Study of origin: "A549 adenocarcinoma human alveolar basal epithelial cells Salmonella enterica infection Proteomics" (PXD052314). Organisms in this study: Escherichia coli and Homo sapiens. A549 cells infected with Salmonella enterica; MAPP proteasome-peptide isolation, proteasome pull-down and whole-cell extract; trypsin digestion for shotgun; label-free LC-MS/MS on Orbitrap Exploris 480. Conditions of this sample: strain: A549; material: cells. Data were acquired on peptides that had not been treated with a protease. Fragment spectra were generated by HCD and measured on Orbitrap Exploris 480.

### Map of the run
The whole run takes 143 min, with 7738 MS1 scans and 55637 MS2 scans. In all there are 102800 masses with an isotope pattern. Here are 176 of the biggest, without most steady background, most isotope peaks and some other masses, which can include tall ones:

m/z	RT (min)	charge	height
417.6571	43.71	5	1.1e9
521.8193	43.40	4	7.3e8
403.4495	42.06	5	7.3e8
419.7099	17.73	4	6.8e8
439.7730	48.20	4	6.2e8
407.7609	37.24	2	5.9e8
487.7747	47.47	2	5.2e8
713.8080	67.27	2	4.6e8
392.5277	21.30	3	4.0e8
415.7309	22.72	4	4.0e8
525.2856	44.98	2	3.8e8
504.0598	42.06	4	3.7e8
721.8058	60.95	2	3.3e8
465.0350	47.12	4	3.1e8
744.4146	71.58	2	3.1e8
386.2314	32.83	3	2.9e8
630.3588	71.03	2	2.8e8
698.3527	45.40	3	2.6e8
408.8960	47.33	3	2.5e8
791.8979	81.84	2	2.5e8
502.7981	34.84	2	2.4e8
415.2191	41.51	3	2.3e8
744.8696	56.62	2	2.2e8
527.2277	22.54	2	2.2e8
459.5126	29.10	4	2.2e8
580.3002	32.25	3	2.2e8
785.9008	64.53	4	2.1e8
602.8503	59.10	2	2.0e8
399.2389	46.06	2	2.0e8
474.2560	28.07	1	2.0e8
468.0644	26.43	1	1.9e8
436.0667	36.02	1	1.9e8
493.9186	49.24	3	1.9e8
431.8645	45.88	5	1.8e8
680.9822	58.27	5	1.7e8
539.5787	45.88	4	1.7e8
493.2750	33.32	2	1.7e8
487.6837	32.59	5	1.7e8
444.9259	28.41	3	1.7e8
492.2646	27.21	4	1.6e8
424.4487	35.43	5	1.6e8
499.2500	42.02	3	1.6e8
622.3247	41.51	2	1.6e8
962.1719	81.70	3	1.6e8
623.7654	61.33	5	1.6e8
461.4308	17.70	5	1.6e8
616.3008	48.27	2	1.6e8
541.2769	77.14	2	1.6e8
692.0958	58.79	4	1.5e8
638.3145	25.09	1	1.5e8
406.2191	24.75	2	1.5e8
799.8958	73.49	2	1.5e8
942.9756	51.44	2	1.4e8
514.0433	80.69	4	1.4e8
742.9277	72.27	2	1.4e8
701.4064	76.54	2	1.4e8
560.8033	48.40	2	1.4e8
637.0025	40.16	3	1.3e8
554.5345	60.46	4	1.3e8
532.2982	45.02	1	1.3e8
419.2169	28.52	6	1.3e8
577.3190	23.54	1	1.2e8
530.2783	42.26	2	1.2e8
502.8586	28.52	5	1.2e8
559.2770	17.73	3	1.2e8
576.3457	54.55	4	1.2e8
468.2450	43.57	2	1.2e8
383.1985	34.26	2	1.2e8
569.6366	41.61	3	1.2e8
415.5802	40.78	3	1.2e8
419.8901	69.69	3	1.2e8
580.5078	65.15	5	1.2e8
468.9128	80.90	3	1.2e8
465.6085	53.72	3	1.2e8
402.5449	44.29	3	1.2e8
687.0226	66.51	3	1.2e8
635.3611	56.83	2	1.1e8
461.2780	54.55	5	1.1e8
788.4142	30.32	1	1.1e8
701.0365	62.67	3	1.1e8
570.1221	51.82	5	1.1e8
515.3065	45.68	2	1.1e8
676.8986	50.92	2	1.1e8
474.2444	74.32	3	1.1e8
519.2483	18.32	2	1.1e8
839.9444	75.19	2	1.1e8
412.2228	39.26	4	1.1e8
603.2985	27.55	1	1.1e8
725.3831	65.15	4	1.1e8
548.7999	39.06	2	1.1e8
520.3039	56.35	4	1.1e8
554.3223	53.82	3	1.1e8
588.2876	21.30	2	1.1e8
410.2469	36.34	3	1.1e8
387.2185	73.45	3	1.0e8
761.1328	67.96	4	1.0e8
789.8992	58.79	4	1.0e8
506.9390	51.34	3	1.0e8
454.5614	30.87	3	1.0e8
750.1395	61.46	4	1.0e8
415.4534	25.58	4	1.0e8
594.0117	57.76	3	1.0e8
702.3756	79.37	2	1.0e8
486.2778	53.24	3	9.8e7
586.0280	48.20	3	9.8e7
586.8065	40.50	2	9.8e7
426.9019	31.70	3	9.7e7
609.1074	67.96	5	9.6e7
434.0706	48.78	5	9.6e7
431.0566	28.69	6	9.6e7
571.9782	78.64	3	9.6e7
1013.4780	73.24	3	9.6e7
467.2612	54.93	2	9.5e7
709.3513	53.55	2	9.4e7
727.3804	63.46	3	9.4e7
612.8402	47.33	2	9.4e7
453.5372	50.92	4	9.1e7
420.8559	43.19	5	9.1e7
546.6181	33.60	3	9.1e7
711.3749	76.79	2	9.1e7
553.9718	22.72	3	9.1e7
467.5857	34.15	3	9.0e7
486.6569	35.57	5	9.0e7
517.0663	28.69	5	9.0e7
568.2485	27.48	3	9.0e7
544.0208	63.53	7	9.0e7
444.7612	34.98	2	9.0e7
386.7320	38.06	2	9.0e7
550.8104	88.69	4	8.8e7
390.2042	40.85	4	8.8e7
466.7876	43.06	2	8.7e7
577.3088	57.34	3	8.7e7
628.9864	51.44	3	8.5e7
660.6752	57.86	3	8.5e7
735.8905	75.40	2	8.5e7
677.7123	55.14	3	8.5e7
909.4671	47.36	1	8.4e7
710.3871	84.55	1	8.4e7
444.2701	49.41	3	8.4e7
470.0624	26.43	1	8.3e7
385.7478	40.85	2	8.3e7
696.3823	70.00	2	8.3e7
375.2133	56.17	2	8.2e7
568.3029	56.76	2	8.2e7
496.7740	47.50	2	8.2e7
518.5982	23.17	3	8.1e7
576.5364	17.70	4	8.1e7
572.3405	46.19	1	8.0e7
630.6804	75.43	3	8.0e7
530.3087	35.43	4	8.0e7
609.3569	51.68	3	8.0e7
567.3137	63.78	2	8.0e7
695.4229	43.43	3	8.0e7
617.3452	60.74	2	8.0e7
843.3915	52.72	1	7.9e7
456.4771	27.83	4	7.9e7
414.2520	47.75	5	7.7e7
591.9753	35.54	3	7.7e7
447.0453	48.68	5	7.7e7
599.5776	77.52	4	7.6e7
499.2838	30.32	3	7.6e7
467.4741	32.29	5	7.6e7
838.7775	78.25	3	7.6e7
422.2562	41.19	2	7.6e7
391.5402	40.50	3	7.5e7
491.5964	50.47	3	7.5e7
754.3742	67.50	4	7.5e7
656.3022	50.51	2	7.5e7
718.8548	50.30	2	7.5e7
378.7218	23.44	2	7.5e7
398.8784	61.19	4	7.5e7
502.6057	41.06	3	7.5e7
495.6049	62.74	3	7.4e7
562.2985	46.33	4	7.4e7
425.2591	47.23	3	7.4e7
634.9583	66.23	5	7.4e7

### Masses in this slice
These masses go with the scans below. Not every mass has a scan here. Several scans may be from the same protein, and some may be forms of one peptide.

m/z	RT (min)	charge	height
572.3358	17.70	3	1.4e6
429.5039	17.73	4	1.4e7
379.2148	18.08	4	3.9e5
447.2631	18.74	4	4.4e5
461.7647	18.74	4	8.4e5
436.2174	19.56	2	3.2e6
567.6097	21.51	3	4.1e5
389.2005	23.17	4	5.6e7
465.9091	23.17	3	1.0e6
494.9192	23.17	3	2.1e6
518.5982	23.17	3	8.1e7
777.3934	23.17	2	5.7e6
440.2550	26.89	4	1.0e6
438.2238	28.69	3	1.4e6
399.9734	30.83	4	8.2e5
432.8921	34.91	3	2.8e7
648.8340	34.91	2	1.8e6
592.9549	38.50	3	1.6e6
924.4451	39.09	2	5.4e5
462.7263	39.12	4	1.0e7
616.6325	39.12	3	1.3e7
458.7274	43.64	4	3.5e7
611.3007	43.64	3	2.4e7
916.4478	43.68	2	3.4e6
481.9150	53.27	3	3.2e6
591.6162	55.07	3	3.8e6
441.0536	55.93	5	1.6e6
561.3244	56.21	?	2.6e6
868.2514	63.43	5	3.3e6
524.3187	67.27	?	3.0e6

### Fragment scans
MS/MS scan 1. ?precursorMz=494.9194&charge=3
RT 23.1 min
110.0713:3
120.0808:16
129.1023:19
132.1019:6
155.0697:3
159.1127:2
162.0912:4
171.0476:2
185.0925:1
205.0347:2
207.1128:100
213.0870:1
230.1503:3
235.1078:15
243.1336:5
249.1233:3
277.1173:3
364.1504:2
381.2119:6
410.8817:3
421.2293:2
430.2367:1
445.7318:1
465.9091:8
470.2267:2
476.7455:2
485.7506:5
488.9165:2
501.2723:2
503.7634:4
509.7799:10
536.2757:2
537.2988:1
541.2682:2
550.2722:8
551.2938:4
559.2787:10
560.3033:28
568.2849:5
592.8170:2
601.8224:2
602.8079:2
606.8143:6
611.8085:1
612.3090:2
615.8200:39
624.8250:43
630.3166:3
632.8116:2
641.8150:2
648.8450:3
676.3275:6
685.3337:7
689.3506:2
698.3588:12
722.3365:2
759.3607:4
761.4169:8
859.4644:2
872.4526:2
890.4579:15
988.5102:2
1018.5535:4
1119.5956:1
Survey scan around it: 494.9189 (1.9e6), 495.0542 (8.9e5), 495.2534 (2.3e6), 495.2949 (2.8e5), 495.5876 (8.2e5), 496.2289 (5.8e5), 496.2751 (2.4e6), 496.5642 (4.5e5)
Assignment: SFETKESRKEEL
Match confidence: 99%
From: Destrin (DSTN, P60981)
What each peak is: a(2)+ = 207.1128, y(10)++ = 624.8250, y(10)-H2O++ = 615.8200, y(9)++ = 560.3033, F immonium = 120.0808, b(2)+ = 235.1078, y(7)+ = 890.4579, y(11)++ = 698.3588, y(8)++ = 509.7799, y(11)+++ = 465.9091, y(6)+ = 761.4169, y(6)++ = 381.2119, y(1)+ = 132.1019, b(11)++ = 676.3275, y(2)-H2O+ = 243.1336, y(8)+ = 1018.5535, y(9)-H2O++ = 551.2938, int. TK = 230.1503, int. FE-CO = 249.1233, int. FE = 277.1173, y(8)-NH3++ = 501.2723, parent-H2O+++ = 488.9165, b(6)+ = 722.3365, y(7)-H2O+ = 872.4526, b(10)++ isotope = 612.3090, y(11)-H2O++ = 689.3506, b(3)+ = 364.1504, y(9)+ = 1119.5956, b(10)++ = 611.8085, y(7)++ = 445.7318

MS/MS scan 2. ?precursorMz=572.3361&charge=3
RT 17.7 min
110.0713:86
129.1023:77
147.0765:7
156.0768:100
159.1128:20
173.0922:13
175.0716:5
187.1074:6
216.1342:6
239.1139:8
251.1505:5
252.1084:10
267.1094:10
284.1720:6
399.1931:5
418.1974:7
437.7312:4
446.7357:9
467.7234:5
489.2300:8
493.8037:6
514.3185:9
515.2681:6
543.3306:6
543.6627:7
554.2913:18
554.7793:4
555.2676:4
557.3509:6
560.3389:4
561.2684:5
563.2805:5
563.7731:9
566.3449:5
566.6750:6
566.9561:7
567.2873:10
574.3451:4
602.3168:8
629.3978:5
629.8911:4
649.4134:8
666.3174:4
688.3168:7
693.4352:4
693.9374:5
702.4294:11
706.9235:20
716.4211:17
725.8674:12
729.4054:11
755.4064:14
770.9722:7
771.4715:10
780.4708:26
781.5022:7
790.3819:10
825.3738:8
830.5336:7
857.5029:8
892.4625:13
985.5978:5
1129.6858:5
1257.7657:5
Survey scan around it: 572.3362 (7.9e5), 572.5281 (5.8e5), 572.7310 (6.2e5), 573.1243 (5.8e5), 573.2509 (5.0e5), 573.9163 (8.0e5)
Assignment: SSKDAIKKKFQGIKH
Match confidence: 99%
From: Destrin (DSTN, P60981)
What each peak is: y(1)+ = 156.0768, H immonium = 110.0713, b(14)++ = 780.4708, y(12)++ = 706.9235, b(13)++ = 716.4211, y(6)+ = 729.4054, b(14)-H2O++ = 771.4715, y(13)+++ = 514.3185, y(7)+ = 857.5029, y(11)++ = 649.4134, b(6)+ = 602.3168, b(5)+ = 489.2300, y(14)+++ isotope = 543.6627, b(4)+ = 418.1974, y(13)++ = 770.9722, a(2)+ = 147.0765, b(9)++ = 493.8037, y(14)+++ = 543.3306, int. SK = 216.1342, y(2)+ = 284.1720, y(9)++ = 557.3509, y(8)+ = 985.5978, b(2)+ = 175.0716

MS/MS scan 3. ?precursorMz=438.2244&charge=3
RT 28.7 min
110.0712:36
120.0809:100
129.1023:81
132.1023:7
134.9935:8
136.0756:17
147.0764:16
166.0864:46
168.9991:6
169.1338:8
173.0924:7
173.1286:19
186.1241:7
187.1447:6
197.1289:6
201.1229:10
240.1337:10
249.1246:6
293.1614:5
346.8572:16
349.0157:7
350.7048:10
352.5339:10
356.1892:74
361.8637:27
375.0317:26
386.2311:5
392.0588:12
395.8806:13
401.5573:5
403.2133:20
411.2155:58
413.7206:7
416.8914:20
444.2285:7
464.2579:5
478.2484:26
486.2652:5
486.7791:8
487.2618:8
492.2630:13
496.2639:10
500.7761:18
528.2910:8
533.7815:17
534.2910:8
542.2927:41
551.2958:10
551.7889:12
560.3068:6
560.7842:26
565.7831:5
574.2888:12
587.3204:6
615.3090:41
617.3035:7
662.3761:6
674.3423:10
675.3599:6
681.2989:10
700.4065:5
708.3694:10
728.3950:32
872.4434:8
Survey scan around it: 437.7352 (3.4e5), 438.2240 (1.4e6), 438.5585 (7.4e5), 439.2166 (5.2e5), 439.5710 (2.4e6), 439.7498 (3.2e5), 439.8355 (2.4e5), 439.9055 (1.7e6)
Assignment: KESRKEELM[+15.9949]F
Match confidence: 90%
From: Destrin (DSTN, P60981)
What each peak is: F immonium = 120.0809, y(1)+ = 166.0864, parent-CH4SO+++ = 416.8914, b(8)++ = 500.7761, b(8)-NH3++ = 492.2630, b(9)++ = 574.2888, b(2)-H2O+ = 240.1337, b(3)++ = 173.0924, b(7)++ = 444.2285, y(2)-CH4SO+ = 249.1246, b(9)-NH3++ = 565.7831

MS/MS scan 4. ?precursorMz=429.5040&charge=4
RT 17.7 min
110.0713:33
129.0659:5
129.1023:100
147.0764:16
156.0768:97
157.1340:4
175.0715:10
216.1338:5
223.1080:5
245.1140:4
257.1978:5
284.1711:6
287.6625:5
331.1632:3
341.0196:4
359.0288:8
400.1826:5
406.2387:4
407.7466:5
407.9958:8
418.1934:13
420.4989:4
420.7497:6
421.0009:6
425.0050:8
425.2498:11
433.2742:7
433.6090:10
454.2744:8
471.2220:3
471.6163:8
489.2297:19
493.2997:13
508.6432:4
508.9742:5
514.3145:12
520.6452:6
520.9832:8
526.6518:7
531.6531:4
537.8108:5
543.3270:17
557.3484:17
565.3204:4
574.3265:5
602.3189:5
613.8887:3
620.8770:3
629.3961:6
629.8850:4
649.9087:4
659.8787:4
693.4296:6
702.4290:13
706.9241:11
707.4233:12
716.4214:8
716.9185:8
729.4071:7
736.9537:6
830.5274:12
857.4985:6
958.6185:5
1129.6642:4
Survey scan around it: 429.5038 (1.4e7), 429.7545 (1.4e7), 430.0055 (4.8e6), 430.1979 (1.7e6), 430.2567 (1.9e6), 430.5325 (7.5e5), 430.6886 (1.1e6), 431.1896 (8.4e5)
Same neutral mass as scan 2, at another charge and at about the same time. The peaks in common include that scan's y(1)+, y(2)+, y(6)+, y(7)+, y(9)++, y(12)++, y(13)+++ and y(14)+++.
Assignment: SSKDAIKKKFQGIKH
Match confidence: 99%
From: Destrin (DSTN, P60981)
What each peak is: y(1)+ = 156.0768, H immonium = 110.0713, b(5)+ = 489.2297, y(9)++ = 557.3484, y(14)+++ = 543.3270, a(2)+ = 147.0764, y(8)++ = 493.2997, b(4)+ = 418.1934, y(12)++ isotope = 707.4233, y(13)+++ = 514.3145, parent-NH3++++ = 425.2498, y(12)++ = 706.9241, y(11)+++ isotope = 433.6090, b(2)+ = 175.0715, b(13)++ isotope = 716.9185, y(12)+++ = 471.6163, b(13)++ = 716.4214, y(4)+ = 454.2744, y(14)++++ isotope = 407.9958, parent-H2O++++ = 425.0050, b(14)+++ isotope = 520.9832, y(11)+++ = 433.2742, y(6)+ = 729.4071, b(14)+++ = 520.6452, b(8)-H2O++ = 420.7497, y(7)+ = 857.4985, y(2)+ = 284.1711, y(14)++++ = 407.7466, b(6)+ = 602.3189, int. SK = 216.1338, int. KK = 257.1978, b(4)-H2O+ = 400.1826, b(12)++ = 659.8787, b(5)-H2O+ = 471.2220, y(10)++ = 613.8887, int. SKD = 331.1632

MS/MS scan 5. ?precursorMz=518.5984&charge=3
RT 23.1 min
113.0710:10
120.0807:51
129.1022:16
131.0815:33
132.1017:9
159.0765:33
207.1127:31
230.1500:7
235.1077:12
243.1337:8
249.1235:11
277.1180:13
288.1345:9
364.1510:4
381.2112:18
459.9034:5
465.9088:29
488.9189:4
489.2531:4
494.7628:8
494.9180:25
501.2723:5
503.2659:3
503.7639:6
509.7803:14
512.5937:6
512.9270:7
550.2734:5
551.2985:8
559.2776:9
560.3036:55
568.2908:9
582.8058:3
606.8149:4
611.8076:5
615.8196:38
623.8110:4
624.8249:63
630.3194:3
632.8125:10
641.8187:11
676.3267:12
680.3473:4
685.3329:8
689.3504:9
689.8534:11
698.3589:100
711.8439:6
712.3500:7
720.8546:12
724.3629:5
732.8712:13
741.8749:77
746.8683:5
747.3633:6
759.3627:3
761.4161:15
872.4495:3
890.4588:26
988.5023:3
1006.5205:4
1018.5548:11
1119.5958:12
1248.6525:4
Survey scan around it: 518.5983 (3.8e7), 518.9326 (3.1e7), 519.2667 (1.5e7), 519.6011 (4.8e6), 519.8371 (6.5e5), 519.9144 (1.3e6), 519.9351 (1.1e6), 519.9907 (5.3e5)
Against scan 1, the neutral mass is about 71.04 Da heavier. The peaks in common include that scan's y(7)+, y(8)+, y(8)++, y(9)+, y(9)++, y(10)++, y(11)++ and y(11)+++. Shifted by that mass, divided by the ion's charge: that scan's b(11)++ to 711.8439 (b(12)++ here).
Assignment: ASFETKESRKEEL
Match confidence: 99%
From: Destrin (DSTN, P60981)
What each peak is: y(11)++ = 698.3589, y(12)++ = 741.8749, y(10)++ = 624.8249, y(9)++ = 560.3036, F immonium = 120.0807, y(10)-H2O++ = 615.8196, a(2)+ = 131.0815, b(2)+ = 159.0765, int. SF-CO = 207.1127, y(11)+++ = 465.9088, y(7)+ = 890.4588, y(12)+++ = 494.9180, y(6)++ = 381.2112, y(6)+ = 761.4161, y(8)++ = 509.7803, y(12)-H2O++ = 732.8712, int. FE = 277.1180, y(9)+ = 1119.5958, int. SF = 235.1077, int. FE-CO = 249.1235, y(11)-H2O++ isotope = 689.8534, y(8)+ = 1018.5548, y(1)+ = 132.1017, b(3)-H2O+ = 288.1345, y(11)-H2O++ = 689.3504, y(9)-H2O++ = 551.2985, y(2)-H2O+ = 243.1337, b(12)++ isotope = 712.3500, int. TK = 230.1500, parent-NH3+++ = 512.9270, b(12)++ = 711.8439, parent-H2O+++ = 512.5937, y(10)+ = 1248.6525, int. SFE = 364.1510, y(7)-H2O+ = 872.4495, b(10)++ = 582.8058

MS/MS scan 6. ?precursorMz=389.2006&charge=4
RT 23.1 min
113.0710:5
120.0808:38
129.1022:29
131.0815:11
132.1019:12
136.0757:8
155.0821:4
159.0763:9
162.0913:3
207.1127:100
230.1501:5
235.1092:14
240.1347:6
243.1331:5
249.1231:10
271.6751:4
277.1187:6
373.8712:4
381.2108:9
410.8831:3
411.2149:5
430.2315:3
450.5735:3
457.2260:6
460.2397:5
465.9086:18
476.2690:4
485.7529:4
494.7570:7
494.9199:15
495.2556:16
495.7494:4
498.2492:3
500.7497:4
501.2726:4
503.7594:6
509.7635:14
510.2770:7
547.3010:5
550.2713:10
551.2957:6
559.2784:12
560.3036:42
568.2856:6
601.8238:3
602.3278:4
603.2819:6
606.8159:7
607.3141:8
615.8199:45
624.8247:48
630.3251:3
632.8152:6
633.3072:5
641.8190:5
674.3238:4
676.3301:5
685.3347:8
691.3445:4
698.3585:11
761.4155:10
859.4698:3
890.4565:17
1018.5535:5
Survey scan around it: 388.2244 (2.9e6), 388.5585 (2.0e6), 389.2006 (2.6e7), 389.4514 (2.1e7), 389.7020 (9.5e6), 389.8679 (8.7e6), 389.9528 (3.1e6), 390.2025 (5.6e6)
Same neutral mass as scan 5, at another charge and at about the same time. The peaks in common include scan 5's y(6)++, y(7)+, y(8)+, y(9)++, y(10)++, y(11)++, y(11)+++ and y(12)+++.
Assignment: ASFETKESRKEEL
Match confidence: 99%
From: Destrin (DSTN, P60981)
What each peak is: int. SF-CO = 207.1127, y(10)++ = 624.8247, y(10)-H2O++ = 615.8199, y(9)++ = 560.3036, F immonium = 120.0808, y(11)+++ = 465.9086, y(7)+ = 890.4565, y(12)+++ isotope = 495.2556, y(12)+++ = 494.9199, int. SF = 235.1092, y(1)+ = 132.1019, a(2)+ = 131.0815, y(11)++ = 698.3585, int. FE-CO = 249.1231, y(6)+ = 761.4155, y(6)++ = 381.2108, b(2)+ = 159.0763, int. FE = 277.1187, y(9)-H2O++ = 551.2957, int. TK = 230.1501, y(2)-H2O+ = 243.1331, y(8)+ = 1018.5535, y(9)+++ = 373.8712

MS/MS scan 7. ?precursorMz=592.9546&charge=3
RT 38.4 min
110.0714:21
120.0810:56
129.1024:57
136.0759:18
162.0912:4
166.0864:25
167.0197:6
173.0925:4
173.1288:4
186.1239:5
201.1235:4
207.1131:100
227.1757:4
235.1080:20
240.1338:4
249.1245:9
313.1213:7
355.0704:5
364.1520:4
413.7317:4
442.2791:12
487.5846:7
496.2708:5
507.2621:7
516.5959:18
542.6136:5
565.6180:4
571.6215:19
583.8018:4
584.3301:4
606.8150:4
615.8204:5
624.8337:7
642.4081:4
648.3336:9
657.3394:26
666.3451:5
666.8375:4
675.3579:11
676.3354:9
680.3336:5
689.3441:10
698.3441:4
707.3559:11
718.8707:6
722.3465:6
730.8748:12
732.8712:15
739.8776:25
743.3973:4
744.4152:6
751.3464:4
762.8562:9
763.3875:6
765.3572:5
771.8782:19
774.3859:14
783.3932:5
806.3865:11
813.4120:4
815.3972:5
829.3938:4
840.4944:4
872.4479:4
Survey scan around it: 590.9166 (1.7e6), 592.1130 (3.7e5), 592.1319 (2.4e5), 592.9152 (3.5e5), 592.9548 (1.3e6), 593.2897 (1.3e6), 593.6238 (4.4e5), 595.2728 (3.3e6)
Compared with scan 3, the neutral mass is about 464.19 Da heavier. The peaks in common include scan 3's y(1)+. Moved by the same mass, divided by the ion's charge: that scan's b(7)++ to 676.3354 (b(11)++ here), b(8)++ to 732.8712 (b(12)++ here), b(9)++ to 806.3865 (b(13)++ here).
Assignment: SFETKESRKEELM[+15.9949]F
Match confidence: 90%
From: Destrin (DSTN, P60981)
What each peak is: a(2)+ = 207.1131, F immonium = 120.0810, y(1)+ = 166.0864, y(12)-CH4SO++ = 739.8776, b(2)+ = 235.1080, parent-CH4SO+++ = 571.6215, y(12)++ = 771.8782, b(12)++ = 732.8712, y(11)-CH4SO++ = 675.3579, y(11)++ = 707.3559, b(13)++ = 806.3865, y(2)-CH4SO+ = 249.1245, b(11)++ = 676.3354, y(2)+ = 313.1213, y(11)-H2O++ = 698.3441, b(3)+ = 364.1520

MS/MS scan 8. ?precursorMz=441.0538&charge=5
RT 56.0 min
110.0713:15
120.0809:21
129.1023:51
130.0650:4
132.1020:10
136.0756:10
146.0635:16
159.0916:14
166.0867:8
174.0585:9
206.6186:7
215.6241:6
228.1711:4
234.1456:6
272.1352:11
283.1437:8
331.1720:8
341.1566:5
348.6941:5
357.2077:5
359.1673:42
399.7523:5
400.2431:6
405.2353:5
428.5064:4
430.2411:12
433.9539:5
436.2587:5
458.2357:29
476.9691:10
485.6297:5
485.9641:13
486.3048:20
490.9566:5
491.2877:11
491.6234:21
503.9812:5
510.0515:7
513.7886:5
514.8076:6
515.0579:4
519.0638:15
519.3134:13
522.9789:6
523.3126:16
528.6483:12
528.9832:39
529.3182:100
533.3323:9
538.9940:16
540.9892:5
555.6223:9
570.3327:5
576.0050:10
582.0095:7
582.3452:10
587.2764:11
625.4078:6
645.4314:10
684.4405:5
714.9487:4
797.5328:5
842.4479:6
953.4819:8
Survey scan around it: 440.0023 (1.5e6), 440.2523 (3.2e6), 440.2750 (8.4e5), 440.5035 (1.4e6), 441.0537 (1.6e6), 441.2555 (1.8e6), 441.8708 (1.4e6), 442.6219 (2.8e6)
Assignment: RDSVEWEGRSLLKALVKKS
Match confidence: 90%
From: Elongator complex protein 5 (ELP5, Q8TE02)
What each peak is: b(3)+ = 359.1673, b(4)+ = 458.2357, y(14)+++ = 538.9940, W immonium = 159.0916, a(4)+ = 430.2411, b(5)+ = 587.2764, b(2)+ = 272.1352, y(13)+++ = 476.9691, y(15)+++ isotope = 582.3452, y(6)+ = 645.4314, a(3)+ = 331.1720, y(15)+++ = 582.0095, y(2)+ = 234.1456, b(3)-H2O+ = 341.1566, y(12)+++ = 433.9539, y(13)++ = 714.9487

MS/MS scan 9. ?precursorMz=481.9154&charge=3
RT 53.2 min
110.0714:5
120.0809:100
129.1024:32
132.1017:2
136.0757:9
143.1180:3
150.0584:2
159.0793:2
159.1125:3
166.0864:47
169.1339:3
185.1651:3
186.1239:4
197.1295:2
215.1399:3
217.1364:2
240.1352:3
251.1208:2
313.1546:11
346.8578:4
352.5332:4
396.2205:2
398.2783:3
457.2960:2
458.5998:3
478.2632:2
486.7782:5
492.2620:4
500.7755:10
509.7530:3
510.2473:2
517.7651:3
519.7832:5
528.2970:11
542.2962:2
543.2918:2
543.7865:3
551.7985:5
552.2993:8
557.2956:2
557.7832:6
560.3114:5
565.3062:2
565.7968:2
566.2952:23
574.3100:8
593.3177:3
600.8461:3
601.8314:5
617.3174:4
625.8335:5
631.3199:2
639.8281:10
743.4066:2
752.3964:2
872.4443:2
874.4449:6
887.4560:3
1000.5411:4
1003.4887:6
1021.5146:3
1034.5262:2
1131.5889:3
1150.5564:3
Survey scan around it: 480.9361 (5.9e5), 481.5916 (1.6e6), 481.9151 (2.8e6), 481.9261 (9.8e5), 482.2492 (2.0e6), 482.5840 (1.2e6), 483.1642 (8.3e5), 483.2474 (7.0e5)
Compared with scan 3, this peptide measures about 131.07 Da heavier. Recurring here: scan 3's b(8)++ and y(1)+. Moved by the same mass, divided by the ion's charge: that scan's b(9)++ to 639.8281 (b(10)++ here).
Assignment: KESRKEELMFF
Match confidence: 90%
From: Destrin (DSTN, P60981)
What each peak is: F immonium = 120.0809, y(1)+ = 166.0864, b(9)++ = 566.2952, y(2)+ = 313.1546, b(8)++ = 500.7755, b(10)++ = 639.8281, b(9)-NH3++ = 557.7832, b(8)+ = 1000.5411, b(8)-NH3++ = 492.2620, b(2)-H2O+ = 240.1352, b(7)+ = 887.4560, b(9)+ = 1131.5889, b(9)-H2O++ = 557.2956, int. RKEE = 543.2918, b(10)-NH3++ = 631.3199

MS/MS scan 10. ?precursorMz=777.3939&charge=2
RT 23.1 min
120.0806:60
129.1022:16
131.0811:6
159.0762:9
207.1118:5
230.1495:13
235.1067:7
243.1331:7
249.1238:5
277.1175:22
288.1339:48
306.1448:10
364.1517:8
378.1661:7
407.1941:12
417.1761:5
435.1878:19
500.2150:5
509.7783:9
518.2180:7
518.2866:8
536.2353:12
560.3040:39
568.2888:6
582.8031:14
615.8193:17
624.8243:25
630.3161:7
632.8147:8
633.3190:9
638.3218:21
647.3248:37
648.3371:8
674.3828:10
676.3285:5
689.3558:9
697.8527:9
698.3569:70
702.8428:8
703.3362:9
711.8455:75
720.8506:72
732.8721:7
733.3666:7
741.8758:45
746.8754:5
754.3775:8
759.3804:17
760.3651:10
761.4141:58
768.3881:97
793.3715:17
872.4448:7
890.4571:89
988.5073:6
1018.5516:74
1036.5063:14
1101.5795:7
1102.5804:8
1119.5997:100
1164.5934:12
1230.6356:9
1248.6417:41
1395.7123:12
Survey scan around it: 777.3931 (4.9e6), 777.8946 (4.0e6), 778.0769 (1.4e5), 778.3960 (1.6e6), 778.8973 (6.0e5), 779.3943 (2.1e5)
The same neutral mass as scan 6, at another charge and at about the same time. Recurring here: scan 6's b(2)+, y(6)+, y(7)+, y(8)+, y(9)++, y(10)++ and y(11)++.
Assignment: ASFETKESRKEEL
Match confidence: 99%
From: Destrin (DSTN, P60981)
What each peak is: y(9)+ = 1119.5997, parent-H2O++ = 768.3881, y(7)+ = 890.4571, b(12)++ = 711.8455, y(8)+ = 1018.5516, y(11)++ = 698.3569, F immonium = 120.0806, y(6)+ = 761.4141, b(3)-H2O+ = 288.1339, y(12)++ = 741.8758, y(10)+ = 1248.6417, y(9)++ = 560.3040, b(11)++ = 647.3248, y(10)++ = 624.8243, int. FE = 277.1175, b(11)-H2O++ = 638.3218, b(4)+ = 435.1878, y(10)-H2O++ = 615.8193, b(7)+ = 793.3715, b(10)++ = 582.8031, b(9)+ = 1036.5063, int. TK = 230.1495, b(10)+ = 1164.5934, a(4)+ = 407.1941, y(11)+ = 1395.7123, b(5)+ = 536.2353, y(5)+ = 674.3828, b(3)+ = 306.1448, y(10)-H2O+ = 1230.6356, b(2)+ = 159.0762, y(8)++ = 509.7783, b(12)-NH3++ = 703.3362, y(11)-H2O++ = 689.3558, y(4)+ = 518.2866, int. SFE = 364.1517, b(12)-H2O++ = 702.8428, y(9)-NH3+ = 1102.5804, y(12)-NH3++ = 733.3666, y(7)-H2O+ = 872.4448, int. FET = 378.1661, y(9)-H2O+ = 1101.5795, y(12)-H2O++ = 732.8721, y(2)-H2O+ = 243.1331, int. SF = 235.1067, a(2)+ = 131.0811, int. FE-CO = 249.1238, int. SF-CO = 207.1118, b(4)-H2O+ = 417.1761

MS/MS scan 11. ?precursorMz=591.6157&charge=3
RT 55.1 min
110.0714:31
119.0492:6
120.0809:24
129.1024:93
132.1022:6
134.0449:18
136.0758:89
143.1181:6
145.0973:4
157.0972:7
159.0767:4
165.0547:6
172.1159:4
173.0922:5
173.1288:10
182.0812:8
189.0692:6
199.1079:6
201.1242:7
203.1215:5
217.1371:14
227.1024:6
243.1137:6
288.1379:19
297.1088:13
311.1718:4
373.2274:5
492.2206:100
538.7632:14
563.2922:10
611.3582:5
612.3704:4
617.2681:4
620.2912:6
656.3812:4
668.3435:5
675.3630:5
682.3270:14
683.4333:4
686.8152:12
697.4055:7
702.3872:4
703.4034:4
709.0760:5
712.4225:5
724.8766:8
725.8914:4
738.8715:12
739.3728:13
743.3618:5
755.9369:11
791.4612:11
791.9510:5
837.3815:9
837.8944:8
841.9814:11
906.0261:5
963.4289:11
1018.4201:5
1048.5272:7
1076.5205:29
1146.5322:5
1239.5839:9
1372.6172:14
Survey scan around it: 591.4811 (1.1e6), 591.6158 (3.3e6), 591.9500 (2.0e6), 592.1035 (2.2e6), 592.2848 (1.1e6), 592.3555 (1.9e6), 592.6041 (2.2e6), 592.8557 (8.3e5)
Assignment: VGMLPEKDCRYALYD
Match confidence: 99%
From: Destrin (DSTN, P60981)
What each peak is: a(2)+ = 129.1024, Y immonium = 136.0758, b(3)+ = 288.1379, y(1)+ = 134.0449, y(11)+ = 1372.6172, b(12)++ = 682.3270, y(2)+ = 297.1088, b(13)++ isotope = 739.3728, y(11)++ = 686.8152, b(13)++ = 738.8715, y(14)++ = 837.3815, b(2)+ = 157.0972, y(8)+ = 1018.4201, y(12)++ = 743.3618, y(9)+ = 1146.5322

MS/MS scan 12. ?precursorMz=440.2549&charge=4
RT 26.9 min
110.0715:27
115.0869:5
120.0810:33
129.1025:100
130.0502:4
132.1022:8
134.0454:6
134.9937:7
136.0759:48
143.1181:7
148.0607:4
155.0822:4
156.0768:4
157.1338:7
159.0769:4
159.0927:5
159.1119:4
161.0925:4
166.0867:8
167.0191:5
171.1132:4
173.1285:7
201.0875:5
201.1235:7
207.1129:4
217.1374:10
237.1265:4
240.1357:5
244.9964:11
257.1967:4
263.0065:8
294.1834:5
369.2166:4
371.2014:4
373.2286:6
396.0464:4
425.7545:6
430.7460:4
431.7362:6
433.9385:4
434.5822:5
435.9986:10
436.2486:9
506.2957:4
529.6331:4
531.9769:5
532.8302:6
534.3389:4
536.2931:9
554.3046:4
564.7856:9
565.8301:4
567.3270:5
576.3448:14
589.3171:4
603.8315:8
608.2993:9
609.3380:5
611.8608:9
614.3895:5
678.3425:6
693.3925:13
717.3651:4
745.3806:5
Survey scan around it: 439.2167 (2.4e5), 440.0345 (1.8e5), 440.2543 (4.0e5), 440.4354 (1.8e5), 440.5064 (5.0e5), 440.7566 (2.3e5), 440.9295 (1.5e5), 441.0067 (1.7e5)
Assignment: KMIYASSKDAIKKKF
Match confidence: 90%
From: Destrin (DSTN, P60981) (or a close relative)
What each peak is: Y immonium = 136.0759, F immonium = 120.0810, y(10)++ = 576.3448, y(12)++ = 693.3925, parent-NH3++++ = 435.9986, parent-NH3++++ isotope = 436.2486, y(11)++ = 611.8608, b(4)+ = 536.2931, y(1)+ = 166.0867, y(9)++ = 532.8302, b(3)+ = 373.2286, y(2)+ = 294.1834, b(5)-H2O+ = 589.3171

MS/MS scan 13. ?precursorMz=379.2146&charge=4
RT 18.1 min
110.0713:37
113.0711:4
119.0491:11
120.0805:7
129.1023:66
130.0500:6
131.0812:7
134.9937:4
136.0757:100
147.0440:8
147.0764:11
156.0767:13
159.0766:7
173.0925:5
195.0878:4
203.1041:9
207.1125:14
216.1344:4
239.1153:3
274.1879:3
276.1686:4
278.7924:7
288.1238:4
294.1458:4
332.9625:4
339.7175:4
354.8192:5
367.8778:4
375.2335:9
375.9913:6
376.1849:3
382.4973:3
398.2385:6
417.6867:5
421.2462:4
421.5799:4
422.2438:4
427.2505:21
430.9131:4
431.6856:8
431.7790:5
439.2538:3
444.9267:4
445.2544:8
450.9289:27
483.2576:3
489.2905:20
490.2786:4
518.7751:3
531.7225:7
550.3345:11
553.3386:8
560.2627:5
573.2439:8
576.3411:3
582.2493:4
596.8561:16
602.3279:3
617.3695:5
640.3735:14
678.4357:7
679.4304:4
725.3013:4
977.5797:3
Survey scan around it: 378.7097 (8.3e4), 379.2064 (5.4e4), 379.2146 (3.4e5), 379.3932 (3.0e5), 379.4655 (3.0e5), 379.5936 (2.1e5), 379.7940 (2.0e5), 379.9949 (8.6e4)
Assignment: YASSKDAIKKKFQ
Match confidence: 99%
From: Destrin (DSTN, P60981)
What each peak is: Y immonium = 136.0757, y(12)+++ = 450.9289, y(11)+++ = 427.2505, y(8)++ = 489.2905, y(10)++ = 596.8561, y(11)++ = 640.3735, a(2)+ = 207.1125, y(1)+ = 147.0764, y(4)+ = 550.3345, y(9)++ = 553.3386, F immonium = 120.0805, int. AS-CO = 131.0812, int. AS = 159.0766, y(5)+ = 678.4357, y(10)+++ = 398.2385, y(1)-NH3+ = 130.0500, y(7)++ = 431.7790, y(2)+ = 294.1458, int. KF = 276.1686, y(3)+ = 422.2438, y(5)++ = 339.7175, int. SK = 216.1344, y(8)+ = 977.5797

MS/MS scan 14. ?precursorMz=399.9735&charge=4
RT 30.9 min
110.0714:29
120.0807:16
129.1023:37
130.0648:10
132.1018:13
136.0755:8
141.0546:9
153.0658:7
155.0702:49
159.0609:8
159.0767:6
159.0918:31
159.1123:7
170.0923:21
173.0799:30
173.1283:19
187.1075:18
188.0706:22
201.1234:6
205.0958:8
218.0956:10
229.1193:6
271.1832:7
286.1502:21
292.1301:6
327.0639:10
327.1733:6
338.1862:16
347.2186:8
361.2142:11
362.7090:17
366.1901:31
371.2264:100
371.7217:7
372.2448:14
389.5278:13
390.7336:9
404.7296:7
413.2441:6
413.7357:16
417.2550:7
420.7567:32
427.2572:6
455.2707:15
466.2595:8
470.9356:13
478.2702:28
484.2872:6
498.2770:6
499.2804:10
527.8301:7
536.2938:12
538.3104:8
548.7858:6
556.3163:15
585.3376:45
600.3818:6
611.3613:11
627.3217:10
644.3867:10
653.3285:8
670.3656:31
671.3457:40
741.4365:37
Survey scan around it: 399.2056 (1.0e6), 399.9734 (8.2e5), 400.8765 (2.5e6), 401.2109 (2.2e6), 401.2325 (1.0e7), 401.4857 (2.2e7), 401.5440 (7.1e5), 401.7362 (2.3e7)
Assignment: GTLLVGEDAPRRAEL
Match confidence: 65%
Runners-up: anything else (35%)
From: Chromodomain-helicase-DNA-binding protein 8 (CHD8, Q9HCK8), if the peptide is right
What each peak is: y(6)++ = 371.2264, y(6)+ = 741.4365, y(6)-NH3++ = 362.7090, y(1)+ = 132.1018, y(5)+ = 644.3867, b(2)+ = 159.0767

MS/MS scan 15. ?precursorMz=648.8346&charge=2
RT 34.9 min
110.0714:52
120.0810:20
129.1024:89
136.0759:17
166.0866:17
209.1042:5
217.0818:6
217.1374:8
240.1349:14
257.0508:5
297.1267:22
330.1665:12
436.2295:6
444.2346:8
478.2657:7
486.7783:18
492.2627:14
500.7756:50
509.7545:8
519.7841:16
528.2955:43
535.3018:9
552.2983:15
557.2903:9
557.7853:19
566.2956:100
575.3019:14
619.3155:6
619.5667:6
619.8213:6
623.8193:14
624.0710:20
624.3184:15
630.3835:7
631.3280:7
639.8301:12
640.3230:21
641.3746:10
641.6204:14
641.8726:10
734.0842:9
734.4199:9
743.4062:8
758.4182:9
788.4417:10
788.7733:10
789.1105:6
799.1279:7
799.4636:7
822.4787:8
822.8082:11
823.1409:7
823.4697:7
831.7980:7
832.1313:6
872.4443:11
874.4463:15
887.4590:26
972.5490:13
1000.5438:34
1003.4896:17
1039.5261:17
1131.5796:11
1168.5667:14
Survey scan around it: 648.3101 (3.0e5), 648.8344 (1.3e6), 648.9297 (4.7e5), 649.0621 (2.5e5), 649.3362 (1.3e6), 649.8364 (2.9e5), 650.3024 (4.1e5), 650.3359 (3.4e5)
Relative to scan 3, the neutral mass is about 16.00 Da lighter. Recurring here: scan 3's b(7)++, b(8)++ and y(1)+. Shifted by that mass, divided by the ion's charge: that scan's b(9)++ to 566.2956.
Assignment: KESRKEELMF
Match confidence: 99%
From: Destrin (DSTN, P60981)
What each peak is: b(9)++ = 566.2956, b(8)++ = 500.7756, b(8)+ = 1000.5438, b(7)+ = 887.4590, y(2)+ = 297.1267, parent-NH3++ = 640.3230, F immonium = 120.0810, b(9)-NH3++ = 557.7853, y(8)+ = 1039.5261, y(1)+ = 166.0866, b(8)-NH3++ = 492.2627, y(9)+ = 1168.5667, b(2)-H2O+ = 240.1349, a(8)+ = 972.5490, parent-H2O++ = 639.8301, b(9)+ = 1131.5796, b(9)-H2O++ = 557.2903, b(6)+ = 758.4182, b(7)++ = 444.2346, int. ES = 217.0818

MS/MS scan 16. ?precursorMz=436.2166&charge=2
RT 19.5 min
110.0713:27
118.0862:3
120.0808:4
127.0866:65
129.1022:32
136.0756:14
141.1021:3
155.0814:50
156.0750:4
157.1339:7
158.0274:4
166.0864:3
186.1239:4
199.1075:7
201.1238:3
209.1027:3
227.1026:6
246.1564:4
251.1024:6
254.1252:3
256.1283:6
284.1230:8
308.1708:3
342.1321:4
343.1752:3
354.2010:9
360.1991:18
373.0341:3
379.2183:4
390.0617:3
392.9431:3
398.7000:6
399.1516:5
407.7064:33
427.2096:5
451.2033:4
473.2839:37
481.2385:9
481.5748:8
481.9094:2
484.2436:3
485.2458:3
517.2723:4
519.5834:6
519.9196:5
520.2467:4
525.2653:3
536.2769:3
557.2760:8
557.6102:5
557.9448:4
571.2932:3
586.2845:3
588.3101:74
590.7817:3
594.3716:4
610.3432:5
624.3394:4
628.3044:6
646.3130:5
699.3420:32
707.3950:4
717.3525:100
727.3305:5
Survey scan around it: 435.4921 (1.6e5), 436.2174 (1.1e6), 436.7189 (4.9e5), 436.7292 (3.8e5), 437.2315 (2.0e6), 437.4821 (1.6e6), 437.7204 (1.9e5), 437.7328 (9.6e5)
Assignment: GPEDLNRA
Match confidence: 98%
From: Destrin (DSTN, P60981)
What each peak is: y(6)+ = 717.3525, y(5)+ = 588.3101, a(2)+ = 127.0866, b(2)+ = 155.0814, y(4)+ = 473.2839, y(7)++ = 407.7064, y(6)-H2O+ = 699.3420, y(3)+ = 360.1991, b(3)+ = 284.1230, int. PE-CO = 199.1075, a(3)+ = 256.1283, int. PE = 227.1026, y(7)-H2O++ = 398.7000, b(4)+ = 399.1516, parent-H2O++ = 427.2096, int. PED = 342.1321, y(2)+ = 246.1564, y(3)-NH3+ = 343.1752

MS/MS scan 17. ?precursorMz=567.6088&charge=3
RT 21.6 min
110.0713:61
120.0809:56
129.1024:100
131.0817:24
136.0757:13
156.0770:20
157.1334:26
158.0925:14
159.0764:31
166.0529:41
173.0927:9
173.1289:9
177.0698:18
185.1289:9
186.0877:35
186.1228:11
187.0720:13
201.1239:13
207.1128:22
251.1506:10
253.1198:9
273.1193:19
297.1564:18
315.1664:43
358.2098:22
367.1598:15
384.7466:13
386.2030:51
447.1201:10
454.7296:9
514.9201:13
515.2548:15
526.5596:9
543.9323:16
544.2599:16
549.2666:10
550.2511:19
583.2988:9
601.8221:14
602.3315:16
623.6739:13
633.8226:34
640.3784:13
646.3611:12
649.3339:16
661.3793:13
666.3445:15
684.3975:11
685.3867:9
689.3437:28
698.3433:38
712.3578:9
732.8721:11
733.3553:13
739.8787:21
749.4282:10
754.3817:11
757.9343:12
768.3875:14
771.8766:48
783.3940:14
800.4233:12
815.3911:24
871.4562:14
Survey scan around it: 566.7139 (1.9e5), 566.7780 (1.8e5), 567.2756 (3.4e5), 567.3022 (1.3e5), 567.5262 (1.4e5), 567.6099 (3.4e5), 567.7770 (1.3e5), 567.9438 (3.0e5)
Compared with scan 5, this peptide measures about 147.03 Da heavier. Recurring here: scan 5's b(2)+. Moved by the same mass, divided by the ion's charge: that scan's y(6)++ to 454.7296 (y(7)++ here), y(8)++ to 583.2988 (y(9)++ here), y(9)++ to 633.8226 (y(10)++ here), y(10)++ to 698.3433 (y(11)++ here), y(11)++ to 771.8766 (y(12)++ here).
Assignment: ASFETKESRKEELM[+15.9949]
Match confidence: 99%
From: Destrin (DSTN, P60981)
What each peak is: F immonium = 120.0809, y(12)++ = 771.8766, y(1)+ = 166.0529, y(11)++ = 698.3433, y(10)++ = 633.8226, b(2)+ = 159.0764, y(11)-H2O++ = 689.3437, y(13)++ = 815.3911, a(2)+ = 131.0817, y(12)-CH4SO++ = 739.8787, y(13)+++ = 543.9323, y(12)+++ isotope = 515.2548, y(11)-CH4SO++ = 666.3445, y(10)-CH4SO++ = 601.8221, y(13)-CH4SO++ = 783.3940, b(13)++ = 768.3875, y(12)+++ = 514.9201, y(9)++ = 583.2988, y(7)++ = 454.7296

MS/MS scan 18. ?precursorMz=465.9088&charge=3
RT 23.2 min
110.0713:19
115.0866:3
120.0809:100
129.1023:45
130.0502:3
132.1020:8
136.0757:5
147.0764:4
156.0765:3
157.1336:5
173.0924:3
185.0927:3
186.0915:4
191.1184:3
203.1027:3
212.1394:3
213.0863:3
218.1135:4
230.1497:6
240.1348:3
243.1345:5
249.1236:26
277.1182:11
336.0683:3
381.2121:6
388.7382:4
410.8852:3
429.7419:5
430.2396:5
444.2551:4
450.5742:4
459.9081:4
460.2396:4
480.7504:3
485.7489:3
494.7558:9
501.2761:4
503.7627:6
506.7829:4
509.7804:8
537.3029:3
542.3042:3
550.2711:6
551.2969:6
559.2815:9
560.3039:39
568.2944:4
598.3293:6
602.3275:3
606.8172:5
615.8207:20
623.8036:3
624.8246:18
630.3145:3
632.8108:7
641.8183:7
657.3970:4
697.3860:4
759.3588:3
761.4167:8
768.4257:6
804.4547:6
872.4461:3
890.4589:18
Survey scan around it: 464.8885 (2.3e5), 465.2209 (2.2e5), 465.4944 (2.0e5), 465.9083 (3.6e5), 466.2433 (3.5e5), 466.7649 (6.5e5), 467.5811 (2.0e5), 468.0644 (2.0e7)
Compared with scan 1, this peptide measures about 87.03 Da lighter. The peaks in common include scan 1's y(1)+, y(6)+, y(6)++, y(7)+, y(8)++, y(9)++ and y(10)++. Moved by the same mass, divided by the ion's charge: scan 1's b(3)+ to 277.1182 (b(2)+ here), b(10)++ to 568.2944 (b(9)++ here), b(11)++ to 632.8108 (b(10)++ here).
Assignment: FETKESRKEEL
Match confidence: 99%
From: Destrin (DSTN, P60981)
What each peak is: F immonium = 120.0809, y(9)++ = 560.3039, a(2)+ = 249.1236, y(10)-H2O++ = 615.8207, y(10)++ = 624.8246, y(7)+ = 890.4589, b(2)+ = 277.1182, b(9)-H2O++ = 559.2815, y(8)++ = 509.7804, y(6)+ = 761.4167, y(1)+ = 132.1020, b(10)++ = 632.8108, y(6)++ = 381.2121, y(9)-H2O++ = 551.2969, int. TK = 230.1497, y(2)-H2O+ = 243.1345, int. KESR = 501.2761, parent-H2O+++ isotope = 460.2396, parent-H2O+++ = 459.9081, b(9)++ = 568.2944, y(7)-H2O+ = 872.4461, b(10)-H2O++ = 623.8036, int. TK-H2O = 212.1394

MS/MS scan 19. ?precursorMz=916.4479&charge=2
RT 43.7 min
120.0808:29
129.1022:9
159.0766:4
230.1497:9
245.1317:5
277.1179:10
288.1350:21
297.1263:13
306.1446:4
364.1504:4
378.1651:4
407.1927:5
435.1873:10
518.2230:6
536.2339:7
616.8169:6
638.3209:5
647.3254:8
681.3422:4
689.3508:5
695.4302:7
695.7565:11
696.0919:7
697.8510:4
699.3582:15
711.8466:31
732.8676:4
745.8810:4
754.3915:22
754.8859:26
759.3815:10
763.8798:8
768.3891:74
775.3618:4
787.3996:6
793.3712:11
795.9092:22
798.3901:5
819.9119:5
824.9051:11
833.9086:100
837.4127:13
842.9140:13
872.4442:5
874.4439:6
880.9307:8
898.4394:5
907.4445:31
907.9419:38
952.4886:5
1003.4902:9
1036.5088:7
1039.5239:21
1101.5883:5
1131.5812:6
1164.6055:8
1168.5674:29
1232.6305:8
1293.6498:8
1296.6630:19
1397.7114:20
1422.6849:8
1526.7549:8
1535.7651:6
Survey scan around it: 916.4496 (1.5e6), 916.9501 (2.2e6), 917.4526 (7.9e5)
Relative to scan 5, this peptide measures about 278.11 Da heavier. Shared peaks include that scan's b(2)+ and b(12)++. Moved by the same mass, divided by the ion's charge: that scan's y(6)+ to 1039.5239 (y(8)+ here), y(7)+ to 1168.5674 (y(9)+ here), y(8)+ to 1296.6630 (y(10)+ here), y(9)+ to 1397.7114 (y(11)+ here), y(9)++ to 699.3582 (y(11)++ here).
Assignment: ASFETKESRKEELMF
Match confidence: 99%
From: Destrin (DSTN, P60981)
What each peak is: b(14)++ = 833.9086, b(13)++ = 768.3891, parent-NH3++ = 907.9419, parent-H2O++ = 907.4445, b(12)++ = 711.8466, F immonium = 120.0808, y(9)+ = 1168.5674, b(3)-H2O+ = 288.1350, y(8)+ = 1039.5239, y(11)+ = 1397.7114, y(10)+ = 1296.6630, y(11)++ = 699.3582, y(13)++ = 837.4127, y(2)+ = 297.1263, b(14)-H2O++ = 824.9051, b(7)+ = 793.3712, int. FE = 277.1179, b(4)+ = 435.1873, b(13)-H2O++ = 759.3815, int. TK = 230.1497, y(14)++ = 880.9307, b(11)+ = 1293.6498, b(11)++ = 647.3254, b(10)+ = 1164.6055, y(12)++ = 763.8798, y(12)+ = 1526.7549, b(12)+ = 1422.6849, b(5)+ = 536.2339, b(9)+ = 1036.5088, b(13)+ = 1535.7651, b(5)-H2O+ = 518.2230, a(4)+ = 407.1927, b(11)-H2O++ = 638.3209, y(7)+ = 952.4886, int. LM = 245.1317, b(3)+ = 306.1446, int. FET = 378.1651, b(2)+ = 159.0766, int. SFE = 364.1504, b(7)-H2O+ = 775.3618

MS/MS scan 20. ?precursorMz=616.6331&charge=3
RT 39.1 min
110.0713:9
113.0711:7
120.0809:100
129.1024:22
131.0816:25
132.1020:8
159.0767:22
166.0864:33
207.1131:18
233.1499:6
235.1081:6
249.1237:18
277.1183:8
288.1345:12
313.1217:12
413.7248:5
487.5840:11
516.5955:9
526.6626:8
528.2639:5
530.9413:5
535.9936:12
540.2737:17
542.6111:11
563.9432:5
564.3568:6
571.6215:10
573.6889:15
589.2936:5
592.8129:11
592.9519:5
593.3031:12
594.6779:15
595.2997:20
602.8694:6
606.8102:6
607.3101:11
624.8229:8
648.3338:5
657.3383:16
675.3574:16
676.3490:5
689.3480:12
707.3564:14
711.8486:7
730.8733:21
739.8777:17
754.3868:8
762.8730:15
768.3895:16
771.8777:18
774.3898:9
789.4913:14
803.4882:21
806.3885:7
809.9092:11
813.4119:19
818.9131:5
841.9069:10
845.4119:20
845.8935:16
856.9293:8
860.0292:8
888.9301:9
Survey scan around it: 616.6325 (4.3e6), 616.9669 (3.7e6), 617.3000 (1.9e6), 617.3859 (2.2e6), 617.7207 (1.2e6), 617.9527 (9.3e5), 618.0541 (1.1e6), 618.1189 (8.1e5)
Against scan 19, this peptide measures about 16.00 Da heavier. Recurring here: scan 19's b(2)+, b(12)++ and b(13)++. Moved by the same mass, divided by the ion's charge: that scan's b(14)++ to 841.9069, y(2)+ to 313.1217, y(11)++ to 707.3564, y(12)++ to 771.8777, y(13)++ to 845.4119.
Assignment: ASFETKESRKEELM[+15.9949]F
Match confidence: 99%
From: Destrin (DSTN, P60981)
What each peak is: F immonium = 120.0809, y(1)+ = 166.0864, a(2)+ = 131.0816, b(2)+ = 159.0767, y(13)++ = 845.4119, parent-CH4SO+++ = 595.2997, y(13)-CH4SO++ = 813.4119, y(2)-CH4SO+ = 249.1237, y(12)++ = 771.8777, y(12)-CH4SO++ = 739.8777, y(11)-CH4SO++ = 675.3574, b(13)++ = 768.3895, y(12)-H2O++ = 762.8730, y(11)++ = 707.3564, y(2)+ = 313.1217, b(3)-H2O+ = 288.1345, b(14)++ = 841.9069, y(14)++ = 888.9301, y(14)-CH4SO++ = 856.9293, b(12)++ = 711.8486, y(8)++ = 528.2639, y(13)+++ = 563.9432, y(14)+++ = 592.9519

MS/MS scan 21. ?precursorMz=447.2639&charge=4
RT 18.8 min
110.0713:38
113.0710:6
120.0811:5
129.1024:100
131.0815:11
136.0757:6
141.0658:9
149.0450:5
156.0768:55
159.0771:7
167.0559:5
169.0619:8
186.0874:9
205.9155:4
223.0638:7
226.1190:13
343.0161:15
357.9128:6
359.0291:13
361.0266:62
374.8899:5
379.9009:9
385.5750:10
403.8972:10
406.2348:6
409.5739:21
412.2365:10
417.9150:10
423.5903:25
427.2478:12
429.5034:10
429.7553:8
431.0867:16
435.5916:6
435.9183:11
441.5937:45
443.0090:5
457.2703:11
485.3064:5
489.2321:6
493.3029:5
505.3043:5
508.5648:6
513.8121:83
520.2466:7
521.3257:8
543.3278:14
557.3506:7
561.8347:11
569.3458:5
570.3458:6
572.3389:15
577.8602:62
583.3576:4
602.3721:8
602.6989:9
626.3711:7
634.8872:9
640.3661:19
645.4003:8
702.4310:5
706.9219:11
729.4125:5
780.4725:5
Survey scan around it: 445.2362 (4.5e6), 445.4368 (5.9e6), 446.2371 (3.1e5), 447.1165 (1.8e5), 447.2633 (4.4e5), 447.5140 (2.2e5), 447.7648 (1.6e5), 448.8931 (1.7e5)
Compared with scan 4, this peptide measures about 71.04 Da heavier. Shared peaks include scan 4's y(1)+, y(6)+, y(8)++, y(9)++, y(12)++ and y(14)+++. Moved by the same mass: scan 4's b(4)+ to 489.2321 (b(5)+ here).
Assignment: ASSKDAIKKKFQGIKH
Match confidence: 99%
From: Destrin (DSTN, P60981)
What each peak is: y(1)+ = 156.0768, H immonium = 110.0713, y(15)+++ = 572.3389, y(14)+++ = 543.3278, a(2)+ = 131.0815, y(12)++ = 706.9219, y(15)++++ = 429.5034, b(2)-H2O+ = 141.0658, y(15)++++ isotope = 429.7553, b(2)+ = 159.0771, y(9)++ = 557.3506, b(5)+ = 489.2321, F immonium = 120.0811, parent-NH3++++ = 443.0090, y(6)+ = 729.4125, y(8)++ = 493.3029

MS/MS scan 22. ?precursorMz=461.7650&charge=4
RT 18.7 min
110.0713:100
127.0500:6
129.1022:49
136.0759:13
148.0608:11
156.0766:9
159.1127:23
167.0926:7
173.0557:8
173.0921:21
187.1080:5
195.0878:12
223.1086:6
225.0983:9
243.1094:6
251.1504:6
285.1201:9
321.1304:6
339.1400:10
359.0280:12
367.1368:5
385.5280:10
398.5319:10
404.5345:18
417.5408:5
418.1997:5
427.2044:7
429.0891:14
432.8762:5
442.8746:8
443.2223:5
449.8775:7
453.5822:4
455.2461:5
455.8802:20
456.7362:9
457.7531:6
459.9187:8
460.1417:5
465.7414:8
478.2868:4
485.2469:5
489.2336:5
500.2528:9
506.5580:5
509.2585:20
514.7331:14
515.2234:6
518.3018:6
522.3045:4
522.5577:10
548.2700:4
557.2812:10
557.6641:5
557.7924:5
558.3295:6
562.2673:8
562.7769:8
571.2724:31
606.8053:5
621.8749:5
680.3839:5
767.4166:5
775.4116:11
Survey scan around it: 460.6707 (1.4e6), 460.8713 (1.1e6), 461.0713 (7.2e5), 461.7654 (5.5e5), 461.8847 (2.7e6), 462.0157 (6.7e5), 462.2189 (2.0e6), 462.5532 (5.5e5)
Relative to scan 4, this peptide measures about 129.04 Da heavier. Shared peaks include that scan's b(4)+ and b(5)+. Moved by the same mass, divided by the ion's charge: scan 4's y(1)+ to 285.1201 (y(2)+ here), y(9)++ to 621.8749 (y(10)++ here).
Assignment: SSKDAIKKKFQGIKHE
Match confidence: 90%
From: Destrin (DSTN, P60981)
What each peak is: H immonium = 110.0713, y(1)+ = 148.0608, y(2)+ = 285.1201, b(10)-H2O++ = 558.3295, y(10)++ = 621.8749, b(4)+ = 418.1997, b(5)+ = 489.2336

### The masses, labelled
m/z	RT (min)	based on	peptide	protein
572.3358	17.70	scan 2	SSKDAIKKKFQGIKH	DSTN
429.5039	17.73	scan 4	SSKDAIKKKFQGIKH	DSTN
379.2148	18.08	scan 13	YASSKDAIKKKFQ	DSTN
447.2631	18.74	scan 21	ASSKDAIKKKFQGIKH	DSTN
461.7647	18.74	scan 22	SSKDAIKKKFQGIKHE	DSTN
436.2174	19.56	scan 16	GPEDLNRA	DSTN
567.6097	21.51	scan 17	ASFETKESRKEELM[+15.9949]	DSTN
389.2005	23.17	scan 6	ASFETKESRKEEL	DSTN
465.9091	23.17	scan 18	FETKESRKEEL	DSTN
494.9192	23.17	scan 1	SFETKESRKEEL	DSTN
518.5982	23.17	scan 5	ASFETKESRKEEL	DSTN
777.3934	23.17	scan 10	ASFETKESRKEEL	DSTN
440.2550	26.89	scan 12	KMIYASSKDAIKKKF	DSTN (or a close relative)
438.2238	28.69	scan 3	KESRKEELM[+15.9949]F	DSTN
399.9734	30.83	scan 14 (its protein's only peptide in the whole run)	GTLLVGEDAPRRAEL (uncertain)	CHD8, if the peptide is right (rests on one peptide)
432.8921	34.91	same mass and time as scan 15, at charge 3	KESRKEELMF	DSTN
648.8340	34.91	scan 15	KESRKEELMF	DSTN
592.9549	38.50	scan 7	SFETKESRKEELM[+15.9949]F	DSTN
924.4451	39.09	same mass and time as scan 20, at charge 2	ASFETKESRKEELM[+15.9949]F	DSTN
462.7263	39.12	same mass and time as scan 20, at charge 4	ASFETKESRKEELM[+15.9949]F	DSTN
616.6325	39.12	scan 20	ASFETKESRKEELM[+15.9949]F	DSTN
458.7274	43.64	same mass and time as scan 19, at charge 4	ASFETKESRKEELMF	DSTN
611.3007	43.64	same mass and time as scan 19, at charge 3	ASFETKESRKEELMF	DSTN
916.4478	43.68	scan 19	ASFETKESRKEELMF	DSTN
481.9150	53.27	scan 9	KESRKEELMFF	DSTN
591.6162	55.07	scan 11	VGMLPEKDCRYALYD	DSTN
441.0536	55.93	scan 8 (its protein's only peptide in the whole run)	RDSVEWEGRSLLKALVKKS	ELP5 (rests on one peptide)
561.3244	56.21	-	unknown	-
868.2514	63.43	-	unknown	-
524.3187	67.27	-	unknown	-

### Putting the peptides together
- Scans 1, 2, 3, 4, 5, 6, 7, 9, 10, 11, 12, 13, 15, 16, 17, 18, 19, 20, 21 and 22: 15 peptides of Destrin (DSTN, P60981). These scans cover residues 72-102, 114-134 and 139-146 of its 165 residues. 1 of the peptides could also come from a close relative.